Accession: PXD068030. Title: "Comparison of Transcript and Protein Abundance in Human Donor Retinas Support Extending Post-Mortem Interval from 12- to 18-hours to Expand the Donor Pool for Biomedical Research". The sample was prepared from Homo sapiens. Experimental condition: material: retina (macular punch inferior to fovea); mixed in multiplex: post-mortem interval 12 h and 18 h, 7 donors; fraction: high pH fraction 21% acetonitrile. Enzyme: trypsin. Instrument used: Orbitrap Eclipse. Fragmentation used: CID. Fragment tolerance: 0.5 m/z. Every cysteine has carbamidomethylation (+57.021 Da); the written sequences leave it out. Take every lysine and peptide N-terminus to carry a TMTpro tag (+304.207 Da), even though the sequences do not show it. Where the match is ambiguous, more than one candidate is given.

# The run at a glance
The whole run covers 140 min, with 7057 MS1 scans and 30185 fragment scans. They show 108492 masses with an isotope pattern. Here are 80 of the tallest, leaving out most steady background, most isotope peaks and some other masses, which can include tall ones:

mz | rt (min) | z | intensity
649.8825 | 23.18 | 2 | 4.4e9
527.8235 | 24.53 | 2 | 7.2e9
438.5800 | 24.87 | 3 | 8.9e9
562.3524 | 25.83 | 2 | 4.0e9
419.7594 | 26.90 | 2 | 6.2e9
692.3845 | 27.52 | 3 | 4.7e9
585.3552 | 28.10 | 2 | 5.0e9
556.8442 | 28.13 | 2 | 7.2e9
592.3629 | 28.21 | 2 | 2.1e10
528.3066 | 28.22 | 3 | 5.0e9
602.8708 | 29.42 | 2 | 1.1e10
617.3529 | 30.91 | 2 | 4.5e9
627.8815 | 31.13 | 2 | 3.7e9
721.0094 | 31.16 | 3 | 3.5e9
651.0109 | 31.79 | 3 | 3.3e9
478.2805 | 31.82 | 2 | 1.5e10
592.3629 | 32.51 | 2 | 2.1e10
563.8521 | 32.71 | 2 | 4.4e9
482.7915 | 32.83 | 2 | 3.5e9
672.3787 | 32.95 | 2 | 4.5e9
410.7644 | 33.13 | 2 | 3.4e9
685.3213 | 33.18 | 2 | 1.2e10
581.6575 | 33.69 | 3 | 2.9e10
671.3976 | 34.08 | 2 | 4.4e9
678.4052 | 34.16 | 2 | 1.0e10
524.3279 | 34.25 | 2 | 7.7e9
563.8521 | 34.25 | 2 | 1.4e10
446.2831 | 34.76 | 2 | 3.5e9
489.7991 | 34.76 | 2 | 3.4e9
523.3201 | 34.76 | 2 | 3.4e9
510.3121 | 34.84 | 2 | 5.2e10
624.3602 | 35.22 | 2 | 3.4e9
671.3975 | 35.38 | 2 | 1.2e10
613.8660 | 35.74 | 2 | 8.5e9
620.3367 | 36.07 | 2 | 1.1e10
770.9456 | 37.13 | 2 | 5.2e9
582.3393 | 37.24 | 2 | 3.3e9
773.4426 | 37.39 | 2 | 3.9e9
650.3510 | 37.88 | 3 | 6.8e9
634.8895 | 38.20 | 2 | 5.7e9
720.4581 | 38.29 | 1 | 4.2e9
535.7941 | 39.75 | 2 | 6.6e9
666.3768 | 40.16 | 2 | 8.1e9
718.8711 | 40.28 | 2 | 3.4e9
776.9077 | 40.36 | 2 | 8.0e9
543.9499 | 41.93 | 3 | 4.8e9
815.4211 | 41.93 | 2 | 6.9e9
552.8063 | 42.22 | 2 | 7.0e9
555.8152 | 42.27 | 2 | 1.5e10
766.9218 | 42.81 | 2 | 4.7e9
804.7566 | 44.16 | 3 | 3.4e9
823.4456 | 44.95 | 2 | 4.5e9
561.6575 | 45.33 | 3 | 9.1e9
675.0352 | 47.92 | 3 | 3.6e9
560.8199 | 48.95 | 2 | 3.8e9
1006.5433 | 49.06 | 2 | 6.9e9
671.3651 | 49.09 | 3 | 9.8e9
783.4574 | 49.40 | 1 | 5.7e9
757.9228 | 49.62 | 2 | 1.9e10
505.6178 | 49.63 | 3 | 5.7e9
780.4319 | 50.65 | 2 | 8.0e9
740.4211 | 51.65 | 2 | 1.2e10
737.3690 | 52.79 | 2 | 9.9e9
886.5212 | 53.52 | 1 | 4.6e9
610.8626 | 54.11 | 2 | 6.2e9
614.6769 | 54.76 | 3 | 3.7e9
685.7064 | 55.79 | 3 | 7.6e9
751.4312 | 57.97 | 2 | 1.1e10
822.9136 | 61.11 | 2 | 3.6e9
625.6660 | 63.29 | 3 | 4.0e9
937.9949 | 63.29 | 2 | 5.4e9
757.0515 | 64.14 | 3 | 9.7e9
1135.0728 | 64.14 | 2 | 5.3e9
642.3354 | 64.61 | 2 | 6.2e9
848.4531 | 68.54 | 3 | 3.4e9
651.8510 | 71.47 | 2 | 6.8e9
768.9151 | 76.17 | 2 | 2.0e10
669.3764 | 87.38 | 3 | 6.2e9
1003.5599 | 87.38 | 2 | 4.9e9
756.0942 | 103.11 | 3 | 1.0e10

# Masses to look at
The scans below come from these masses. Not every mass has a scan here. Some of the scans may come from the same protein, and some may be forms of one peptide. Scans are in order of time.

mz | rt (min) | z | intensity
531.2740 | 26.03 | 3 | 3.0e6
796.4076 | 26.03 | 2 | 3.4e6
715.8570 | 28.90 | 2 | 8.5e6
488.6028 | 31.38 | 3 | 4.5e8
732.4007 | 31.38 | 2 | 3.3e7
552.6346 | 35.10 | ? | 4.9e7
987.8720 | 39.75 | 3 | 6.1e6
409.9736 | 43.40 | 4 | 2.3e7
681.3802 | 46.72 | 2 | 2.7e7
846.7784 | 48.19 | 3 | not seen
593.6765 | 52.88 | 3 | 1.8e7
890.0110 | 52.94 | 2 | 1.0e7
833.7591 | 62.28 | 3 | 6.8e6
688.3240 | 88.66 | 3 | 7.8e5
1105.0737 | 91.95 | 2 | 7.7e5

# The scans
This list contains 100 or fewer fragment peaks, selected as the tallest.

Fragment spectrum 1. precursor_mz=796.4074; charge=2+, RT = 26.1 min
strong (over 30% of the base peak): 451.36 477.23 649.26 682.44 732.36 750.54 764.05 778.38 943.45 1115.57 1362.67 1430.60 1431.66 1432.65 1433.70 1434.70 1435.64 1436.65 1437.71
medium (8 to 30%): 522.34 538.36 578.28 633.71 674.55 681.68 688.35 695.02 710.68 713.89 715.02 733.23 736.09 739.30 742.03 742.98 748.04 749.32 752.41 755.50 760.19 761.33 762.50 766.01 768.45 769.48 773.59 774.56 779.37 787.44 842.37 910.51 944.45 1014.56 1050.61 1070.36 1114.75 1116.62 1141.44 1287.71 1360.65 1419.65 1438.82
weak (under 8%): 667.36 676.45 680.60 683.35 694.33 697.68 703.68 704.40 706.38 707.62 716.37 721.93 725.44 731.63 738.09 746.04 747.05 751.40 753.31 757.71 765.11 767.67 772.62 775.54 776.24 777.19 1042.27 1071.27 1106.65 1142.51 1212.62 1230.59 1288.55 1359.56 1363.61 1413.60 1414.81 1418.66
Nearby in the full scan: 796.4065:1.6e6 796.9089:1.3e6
Leading candidate: GDTATCCAK
Probability: 99%
From: Phosphoglycerate kinase 1 (PGK1, P00558) (or a close relative)
What each peak is: 451.36: y1 +K; 522.34: y2 +A; 682.44: y3 +C; 842.37: y4 +C; 943.45: y5 +T; 1014.56: y6 +A; 1115.57: y7 +T; 1230.59: y8 +D; 477.23: b2 +GD; 578.28: b3 +T; 649.26: b4 +A; 910.51: b6 +TC; 1070.36: b7 +C; 1141.44: b8 +A; 1212.62: y8-H2O; 732.36: b5-H2O; 787.44: precursor-H2O++; 683.35: y3 13C; 733.23: b5-H2O 13C; 944.45: y5 13C; 1071.27: b7 13C; 1116.62: y7 13C; 1142.51: b8 13C

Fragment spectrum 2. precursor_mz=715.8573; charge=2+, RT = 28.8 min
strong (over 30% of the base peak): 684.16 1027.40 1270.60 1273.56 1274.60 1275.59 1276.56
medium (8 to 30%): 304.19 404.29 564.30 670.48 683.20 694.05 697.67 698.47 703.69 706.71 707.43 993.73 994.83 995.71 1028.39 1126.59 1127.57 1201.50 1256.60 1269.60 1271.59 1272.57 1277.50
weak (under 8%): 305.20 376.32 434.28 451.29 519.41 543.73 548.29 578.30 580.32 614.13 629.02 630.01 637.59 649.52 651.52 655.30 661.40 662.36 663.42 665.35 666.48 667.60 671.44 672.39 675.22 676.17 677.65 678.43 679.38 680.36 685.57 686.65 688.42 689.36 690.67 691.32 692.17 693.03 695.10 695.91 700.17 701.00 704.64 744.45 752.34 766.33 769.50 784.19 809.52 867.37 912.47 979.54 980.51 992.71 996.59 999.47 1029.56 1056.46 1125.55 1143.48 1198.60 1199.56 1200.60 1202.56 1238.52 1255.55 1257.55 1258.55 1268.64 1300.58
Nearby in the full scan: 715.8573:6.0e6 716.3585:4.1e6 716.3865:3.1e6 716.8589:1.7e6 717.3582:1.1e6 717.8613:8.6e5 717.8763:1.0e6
Leading candidate: VCTSCSGSLR
Probability: 90%
From: Arf-GAP domain and FG repeat-containing protein 1 (AGFG1, P52594)
What each peak is: 519.41: y5; 679.38: y6 +C; 766.33: y7 +S; 867.37: y8 +T; 1027.40: y9 +C; 404.29: b1 +V; 564.30: b2 +C; 665.35: b3 +T; 752.34: b4 +S; 912.47: b5 +C; 999.47: b6 +S; 1056.46: b7 +G; 1143.48: b8 +S; 1256.60: b9 +L; 661.40: y6-H2O; 662.36: y6-NH3; 1125.55: b8-H2O; 1238.52: b9-H2O; 376.32: a1; 706.71: precursor-H2O++; 663.42: y6-NH3 13C; 1028.39: y9 13C; 1257.55: b9 13C

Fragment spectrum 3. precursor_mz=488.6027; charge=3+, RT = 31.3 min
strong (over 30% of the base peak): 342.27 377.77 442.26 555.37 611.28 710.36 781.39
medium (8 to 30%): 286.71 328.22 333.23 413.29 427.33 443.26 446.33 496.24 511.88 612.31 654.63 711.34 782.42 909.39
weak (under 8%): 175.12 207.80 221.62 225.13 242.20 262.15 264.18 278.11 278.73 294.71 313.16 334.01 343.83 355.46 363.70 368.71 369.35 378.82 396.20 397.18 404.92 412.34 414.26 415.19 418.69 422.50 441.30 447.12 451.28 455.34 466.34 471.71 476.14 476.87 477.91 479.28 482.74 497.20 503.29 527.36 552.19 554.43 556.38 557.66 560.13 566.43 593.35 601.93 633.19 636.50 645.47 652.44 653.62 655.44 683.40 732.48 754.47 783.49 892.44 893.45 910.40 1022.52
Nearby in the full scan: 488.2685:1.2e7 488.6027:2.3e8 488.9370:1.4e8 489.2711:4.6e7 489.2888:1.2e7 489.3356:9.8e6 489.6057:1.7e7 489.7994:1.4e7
Leading candidate: HLQAVDYASR
Probability: 99%
From: Synaptic vesicle glycoprotein 2A (SV2A, Q7L0J3)
What each peak is: 262.15: y2 +SR; 333.23: y3 +A; 496.24: y4 +Y; 611.28: y5 +D; 710.36: y6 +V; 781.39: y7 +A; 909.39: y8 +Q; 455.34: y8++; 1022.52: y9 +L; 511.88: y9++; 442.26: b1 +H; 221.62: b1++; 555.37: b2 +L; 683.40: b3 +Q; 342.27: b3++; 377.77: b4++ +A; 427.33: b5++ +V; 566.43: b7++ +DY; 601.93: b8++ +A; 479.28: y4-NH3; 892.44: y8-NH3; 446.33: y8-H2O++; 527.36: a2; 443.26: b1 13C; 497.20: y4 13C; 556.38: b2 13C; 612.31: y5 13C; 711.34: y6 13C; 782.42: y7 13C; 893.45: y8-NH3 13C; 910.40: y8 13C

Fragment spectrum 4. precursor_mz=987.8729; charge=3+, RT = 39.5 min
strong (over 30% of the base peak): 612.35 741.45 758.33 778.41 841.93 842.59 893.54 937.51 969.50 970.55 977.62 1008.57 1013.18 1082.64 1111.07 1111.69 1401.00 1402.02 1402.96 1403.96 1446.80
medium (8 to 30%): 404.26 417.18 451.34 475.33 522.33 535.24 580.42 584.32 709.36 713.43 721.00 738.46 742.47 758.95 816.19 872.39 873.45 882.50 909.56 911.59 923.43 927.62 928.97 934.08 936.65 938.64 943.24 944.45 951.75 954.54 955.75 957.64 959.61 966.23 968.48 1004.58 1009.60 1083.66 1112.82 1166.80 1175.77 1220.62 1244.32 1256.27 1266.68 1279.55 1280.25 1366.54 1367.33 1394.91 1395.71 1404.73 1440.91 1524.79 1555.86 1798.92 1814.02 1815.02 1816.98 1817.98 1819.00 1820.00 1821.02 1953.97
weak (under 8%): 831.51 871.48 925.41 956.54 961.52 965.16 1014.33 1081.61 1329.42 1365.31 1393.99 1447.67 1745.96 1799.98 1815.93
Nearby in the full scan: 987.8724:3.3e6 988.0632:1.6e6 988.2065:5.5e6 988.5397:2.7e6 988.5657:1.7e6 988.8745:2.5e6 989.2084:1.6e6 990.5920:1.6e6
Leading candidate: VAHEPVAPPEDKESESEAK
Probability: 99%
From: Phosphatidate cytidylyltransferase 2 (CDS2, O95674)
What each peak is: 451.34: y1 +K; 522.33: y2 +A; 738.46: y4 +SE; 954.54: y6 +SE; 758.33: y8++ +KE; 816.19: y9++ +D; 928.97: y11++ +PE; 1953.97: y12 +P; 977.62: y12++; 1013.18: y13++ +A; 1111.07: y15++ +PV; 1175.77: y16++ +E; 1244.32: y17++ +H; 1279.55: y18++ +A; 404.26: b1 +V; 475.33: b2 +A; 612.35: b3 +H; 741.45: b4 +E; 937.51: b6 +PV; 1008.57: b7 +A; 1446.80: b11; 1004.58: b13++ +KE; 1220.62: b17++; 1256.27: b18++ +A; 871.48: y10-H2O++; 968.48: y12-H2O++; 1166.80: y16-H2O++; 584.32: a3; 713.43: a4; 909.56: a6; 742.47: b4 13C; 938.64: b6 13C; 1009.60: b7 13C; 1447.67: b11 13C

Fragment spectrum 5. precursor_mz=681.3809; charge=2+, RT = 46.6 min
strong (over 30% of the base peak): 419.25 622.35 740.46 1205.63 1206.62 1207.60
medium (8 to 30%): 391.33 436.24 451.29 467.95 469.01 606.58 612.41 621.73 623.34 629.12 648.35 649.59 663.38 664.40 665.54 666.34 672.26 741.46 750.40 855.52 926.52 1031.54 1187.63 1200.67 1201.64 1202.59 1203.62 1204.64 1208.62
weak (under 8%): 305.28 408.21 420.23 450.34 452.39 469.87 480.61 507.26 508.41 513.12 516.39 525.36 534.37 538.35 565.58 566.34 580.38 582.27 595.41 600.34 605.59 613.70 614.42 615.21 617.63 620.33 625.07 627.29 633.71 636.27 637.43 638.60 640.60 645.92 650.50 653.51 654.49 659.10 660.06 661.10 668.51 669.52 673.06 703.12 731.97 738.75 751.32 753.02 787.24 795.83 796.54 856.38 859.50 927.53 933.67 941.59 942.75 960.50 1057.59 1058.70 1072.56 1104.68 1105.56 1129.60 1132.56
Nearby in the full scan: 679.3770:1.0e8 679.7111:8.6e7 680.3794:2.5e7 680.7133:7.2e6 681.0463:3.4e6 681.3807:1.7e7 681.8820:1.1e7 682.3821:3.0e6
Leading candidate: MADGAPLAGVR
Probability: 99%
From: Synaptic vesicle glycoprotein 2A (SV2A, Q7L0J3)
What each peak is: 612.41: y6; 740.46: y8 +GA; 855.52: y9 +D; 926.52: y10 +A; 436.24: b1 +M; 507.26: b2 +A; 622.35: b3 +D; 750.40: b5 +GA; 960.50: b7 +PL; 1031.54: b8 +A; 1187.63: b10 +GV; 595.41: y6-NH3; 666.34: y7-NH3; 419.25: y9-H2O++; 408.21: a1; 672.26: precursor-H2O++; 623.34: b3 13C; 741.46: y8 13C; 751.32: b5 13C; 856.38: y9 13C; 927.53: y10 13C

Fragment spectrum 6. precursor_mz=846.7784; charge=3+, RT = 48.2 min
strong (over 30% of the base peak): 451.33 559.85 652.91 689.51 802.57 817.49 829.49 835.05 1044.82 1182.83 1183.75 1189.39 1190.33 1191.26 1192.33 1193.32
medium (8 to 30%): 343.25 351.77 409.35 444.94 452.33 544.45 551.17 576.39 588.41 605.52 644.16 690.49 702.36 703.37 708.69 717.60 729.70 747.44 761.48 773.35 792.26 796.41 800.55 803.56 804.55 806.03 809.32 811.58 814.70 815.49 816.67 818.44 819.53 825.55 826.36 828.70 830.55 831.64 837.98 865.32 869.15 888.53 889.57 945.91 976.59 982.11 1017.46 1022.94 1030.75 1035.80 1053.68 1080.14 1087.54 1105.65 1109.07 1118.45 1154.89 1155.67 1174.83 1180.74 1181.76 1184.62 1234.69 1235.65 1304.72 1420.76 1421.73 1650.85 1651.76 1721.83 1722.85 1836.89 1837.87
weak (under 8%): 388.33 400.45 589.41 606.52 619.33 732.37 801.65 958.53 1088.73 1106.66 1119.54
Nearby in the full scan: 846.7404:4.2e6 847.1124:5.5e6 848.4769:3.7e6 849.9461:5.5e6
Leading candidate: GTILISSEEGETEAN[Deamidated]NHK
Probability: 85%
Other possibilities: GTILISSEEGETEANN[Deamidated]HK (10%)
Same sequence; the site is what is uncertain.
From: SUMO-activating enzyme subunit 2 (UBA2, Q9UBT2)
What each peak is (best match): 451.33: y1 +K; 588.41: y2 +H; 702.36: y3 +N; 351.77: y3++; 817.49: y4 +N[Deamidated]; 409.35: y4++; 888.53: y5 +A; 444.94: y5++; 1017.46: y6 +E; 559.85: y7++ +T; 1304.72: y9 +GE; 652.91: y9++; 717.60: y10++ +E; 825.55: y12++ +SE; 869.15: y13++ +S; 982.11: y15++ +LI; 576.39: b3 +GTI; 689.51: b4 +L; 802.57: b5 +I; 889.57: b6 +S; 976.59: b7 +S; 1105.65: b8 +E; 1234.69: b9 +E; 1420.76: b11 +GE; 761.48: b12++ +T; 1650.85: b13 +E; 1721.83: b14 +A; 1836.89: b15 +N[Deamidated]; 1044.82: b17++ +NH; 958.53: b7-H2O; 452.33: y1 13C; 589.41: y2 13C; 690.49: b4 13C; 803.56: b5 13C; 818.44: y4 13C; 1106.66: b8 13C; 1235.65: b9 13C; 1421.73: b11 13C; 1651.76: b13 13C; 1722.85: b14 13C; 1837.87: b15 13C

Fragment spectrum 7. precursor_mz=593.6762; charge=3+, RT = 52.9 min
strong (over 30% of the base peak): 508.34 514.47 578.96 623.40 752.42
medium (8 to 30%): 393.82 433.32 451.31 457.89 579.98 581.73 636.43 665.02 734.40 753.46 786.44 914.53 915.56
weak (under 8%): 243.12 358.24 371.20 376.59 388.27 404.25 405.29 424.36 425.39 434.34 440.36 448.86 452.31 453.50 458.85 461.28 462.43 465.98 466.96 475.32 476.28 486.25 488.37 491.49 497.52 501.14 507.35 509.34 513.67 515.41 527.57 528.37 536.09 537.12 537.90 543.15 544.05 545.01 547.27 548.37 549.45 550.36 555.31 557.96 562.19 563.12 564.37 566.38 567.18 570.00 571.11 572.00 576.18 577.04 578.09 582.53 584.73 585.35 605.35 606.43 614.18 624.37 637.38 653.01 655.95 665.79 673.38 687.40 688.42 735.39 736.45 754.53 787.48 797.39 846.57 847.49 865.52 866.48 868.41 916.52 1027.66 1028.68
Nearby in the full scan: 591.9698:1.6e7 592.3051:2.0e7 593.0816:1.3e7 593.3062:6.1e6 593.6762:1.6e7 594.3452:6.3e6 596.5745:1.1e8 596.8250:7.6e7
Leading candidate: VAPDVQIEDGK
Probability: 99%
From: SUMO-activating enzyme subunit 2 (UBA2, Q9UBT2)
What each peak is: 451.31: y1 +K; 508.34: y2 +G; 623.40: y3 +D; 752.42: y4 +E; 865.52: y5 +I; 404.25: b1 +V; 475.32: b2 +A; 687.40: b4 +PD; 786.44: b5 +V; 393.82: b5++; 914.53: b6 +Q; 457.89: b6++; 1027.66: b7 +I; 514.47: b7++; 578.96: b8++ +E; 636.43: b9++ +D; 665.02: b10++ +G; 605.35: y3-H2O; 734.40: y4-H2O; 433.32: y5++ or y1-H2O; 452.31: y1 13C; 509.34: y2 13C; 606.43: y3-H2O 13C; 624.37: y3 13C; 753.46: y4 13C; 787.48: b5 13C; 866.48: y5 13C; 915.56: b6 13C; 1028.68: b7 13C

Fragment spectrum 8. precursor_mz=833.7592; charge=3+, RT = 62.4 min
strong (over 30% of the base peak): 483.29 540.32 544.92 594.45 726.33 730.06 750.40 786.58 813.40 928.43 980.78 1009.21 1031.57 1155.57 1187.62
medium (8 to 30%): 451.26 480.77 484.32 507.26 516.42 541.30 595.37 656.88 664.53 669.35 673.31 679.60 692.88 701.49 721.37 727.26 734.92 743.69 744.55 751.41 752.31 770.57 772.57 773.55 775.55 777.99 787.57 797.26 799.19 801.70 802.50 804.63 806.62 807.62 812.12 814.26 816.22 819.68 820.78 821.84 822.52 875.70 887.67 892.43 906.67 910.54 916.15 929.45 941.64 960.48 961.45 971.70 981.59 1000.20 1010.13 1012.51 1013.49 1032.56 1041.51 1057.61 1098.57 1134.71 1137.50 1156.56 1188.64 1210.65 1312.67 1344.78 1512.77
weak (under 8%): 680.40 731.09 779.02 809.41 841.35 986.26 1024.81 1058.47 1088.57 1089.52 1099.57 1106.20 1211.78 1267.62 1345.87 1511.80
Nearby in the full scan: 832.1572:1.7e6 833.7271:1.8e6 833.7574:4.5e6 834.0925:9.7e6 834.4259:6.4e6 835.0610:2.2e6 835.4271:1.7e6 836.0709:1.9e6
Against scan 5, this peptide measures about 1137.51 Da heavier. The peaks in common include scan 5's b2, b5, b7, b8 and b10.
Leading candidate: MADGAPLAGVR[Deamidated]GGLSDGEGPPGGR
Probability: 90%
From: Synaptic vesicle glycoprotein 2A (SV2A, Q7L0J3)
What each peak is: 483.29: y5; 540.32: y6 +G; 669.35: y7 +E; 726.33: y8 +G; 841.35: y9 +D; 928.43: y10 +S; 1041.51: y11 +L; 1098.57: y12 +G; 1155.57: y13 +G; 1312.67: y14 +R[Deamidated]; 656.88: y14++; 734.92: y16++ +GV; 770.57: y17++ +A; 875.70: y19++ +PL; 507.26: b2 +MA; 750.40: b5 +DGA; 960.48: b7 +PL; 1031.57: b8 +A; 1088.57: b9 +G; 544.92: b9++; 1187.62: b10 +V; 1344.78: b11 +R[Deamidated]; 701.49: b12++ +G; 730.06: b13++ +G; 786.58: b14++ +L; 887.67: b16++ +SD; 916.15: b17++ +G; 980.78: b18++ +E; 1009.21: b19++ +G; 1057.61: b20++ +P; 1106.20: b21++ +P; 1134.71: b22++ +G; 1000.20: b19-H2O++; 594.45: a3 or b10++; 484.32: y5 13C; 541.30: y6 13C; 727.26: y8 13C; 751.41: b5 13C; 929.45: y10 13C; 961.45: b7 13C; 1099.57: y12 13C; 1156.56: y13 13C; 1188.64: b10 13C; 1345.87: b11 13C

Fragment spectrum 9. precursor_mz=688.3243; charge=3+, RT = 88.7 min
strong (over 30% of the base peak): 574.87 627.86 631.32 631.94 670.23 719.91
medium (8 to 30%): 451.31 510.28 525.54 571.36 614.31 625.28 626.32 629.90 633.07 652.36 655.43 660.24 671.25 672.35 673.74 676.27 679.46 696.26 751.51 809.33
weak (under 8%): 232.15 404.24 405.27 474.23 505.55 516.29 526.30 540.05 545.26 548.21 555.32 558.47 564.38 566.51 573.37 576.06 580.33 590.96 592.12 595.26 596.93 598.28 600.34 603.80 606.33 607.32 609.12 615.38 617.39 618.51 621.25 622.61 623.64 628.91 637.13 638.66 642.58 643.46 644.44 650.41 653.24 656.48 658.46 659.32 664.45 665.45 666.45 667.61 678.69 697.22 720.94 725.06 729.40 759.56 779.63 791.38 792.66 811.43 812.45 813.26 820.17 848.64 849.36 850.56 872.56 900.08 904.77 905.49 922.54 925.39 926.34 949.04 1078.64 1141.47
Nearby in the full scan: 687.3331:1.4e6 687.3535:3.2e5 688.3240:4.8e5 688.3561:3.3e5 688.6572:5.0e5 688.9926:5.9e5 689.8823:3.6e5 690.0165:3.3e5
Leading candidate: MVEDACMLLADYN[Deamidated]GR
Probability: 85%
Other possibilities: another sequence or form (15%)
From: Regulation of nuclear pre-mRNA domain-containing protein 1A (RPRD1A, Q96P16)
What each peak is: 232.15: y2 +GR; 510.28: y4 +YN[Deamidated]; 625.28: y5 +D; 696.26: y6 +A; 809.33: y7 +L; 922.54: y8 +L; 664.45: b3 +MVE; 1141.47: b7; 571.36: b7++; 627.86: b8++ +L; 719.91: b10++ +LA; 626.32: y5 13C; 697.22: y6 13C

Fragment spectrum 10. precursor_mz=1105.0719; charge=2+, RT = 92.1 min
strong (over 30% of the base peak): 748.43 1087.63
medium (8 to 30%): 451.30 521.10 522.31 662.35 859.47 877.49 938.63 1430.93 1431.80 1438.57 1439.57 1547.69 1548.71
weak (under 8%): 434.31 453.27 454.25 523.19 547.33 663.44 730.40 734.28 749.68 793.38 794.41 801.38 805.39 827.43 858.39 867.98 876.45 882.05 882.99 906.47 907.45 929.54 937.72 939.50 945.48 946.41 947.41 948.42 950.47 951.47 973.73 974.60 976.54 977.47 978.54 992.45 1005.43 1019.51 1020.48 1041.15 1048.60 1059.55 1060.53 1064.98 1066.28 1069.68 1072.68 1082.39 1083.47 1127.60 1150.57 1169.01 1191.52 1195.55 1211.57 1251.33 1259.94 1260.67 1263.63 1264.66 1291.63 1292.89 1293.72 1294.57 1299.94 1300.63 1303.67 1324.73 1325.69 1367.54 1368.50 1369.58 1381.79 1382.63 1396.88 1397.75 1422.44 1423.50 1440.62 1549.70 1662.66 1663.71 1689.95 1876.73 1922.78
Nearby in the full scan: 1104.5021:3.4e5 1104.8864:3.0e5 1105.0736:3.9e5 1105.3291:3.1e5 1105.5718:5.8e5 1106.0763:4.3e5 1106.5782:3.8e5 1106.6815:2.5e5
Leading candidate: ELN[Deamidated]MIIMLPDETTDLR
Probability: 55%
Other possibilities: another sequence or form (45%)
From: Serpin B6 (SERPINB6, P35237), if the peptide is right
What each peak is: 734.28: y6; 946.41: y8 +PD; 1059.55: y9 +L; 1303.67: y11 +IM; 1547.69: y13 +MI; 1662.66: y14 +N[Deamidated]; 434.31: b1 +E; 547.33: b2 +L; 662.35: b3 +N[Deamidated]; 793.38: b4 +M; 906.47: b5 +I; 1019.51: b6 +I; 1150.57: b7 +M; 1263.63: b8 +L; 521.10: y9-H2O++; 663.44: b3 13C; 907.45: b5 13C; 947.41: y8 13C; 1264.66: b8 13C; 1663.71: y14 13C

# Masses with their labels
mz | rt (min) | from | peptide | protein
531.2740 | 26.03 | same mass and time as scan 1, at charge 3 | GDTATCCAK | PGK1 (or a close relative)
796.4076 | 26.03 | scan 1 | GDTATCCAK | PGK1 (or a close relative)
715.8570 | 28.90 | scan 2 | VCTSCSGSLR | AGFG1
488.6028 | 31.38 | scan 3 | HLQAVDYASR | SV2A
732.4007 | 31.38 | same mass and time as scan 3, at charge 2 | HLQAVDYASR | SV2A
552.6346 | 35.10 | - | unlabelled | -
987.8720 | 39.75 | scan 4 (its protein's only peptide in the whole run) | VAHEPVAPPEDKESESEAK | CDS2 (rests on one peptide)
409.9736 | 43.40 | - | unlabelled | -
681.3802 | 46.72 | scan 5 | MADGAPLAGVR | SV2A
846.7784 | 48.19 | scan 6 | GTILISSEEGETEAN[Deamidated]NHK (site uncertain) | UBA2
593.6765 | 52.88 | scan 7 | VAPDVQIEDGK | UBA2
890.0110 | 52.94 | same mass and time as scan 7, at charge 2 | VAPDVQIEDGK | UBA2
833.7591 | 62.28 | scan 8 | MADGAPLAGVR[Deamidated]GGLSDGEGPPGGR | SV2A
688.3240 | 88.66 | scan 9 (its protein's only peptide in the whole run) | MVEDACMLLADYN[Deamidated]GR | RPRD1A (rests on one peptide)
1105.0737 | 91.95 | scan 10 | ELN[Deamidated]MIIMLPDETTDLR (uncertain) | SERPINB6, if the peptide is right

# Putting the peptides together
- Scans 3, 5 and 8: 3 peptides of Synaptic vesicle glycoprotein 2A (SV2A, Q7L0J3). These scans cover residues 113-136 and 474-483 of its 742 residues.
- Scans 6 and 7: 2 peptides of SUMO-activating enzyme subunit 2 (UBA2, Q9UBT2). These scans cover residues 476-504 of its 640 residues.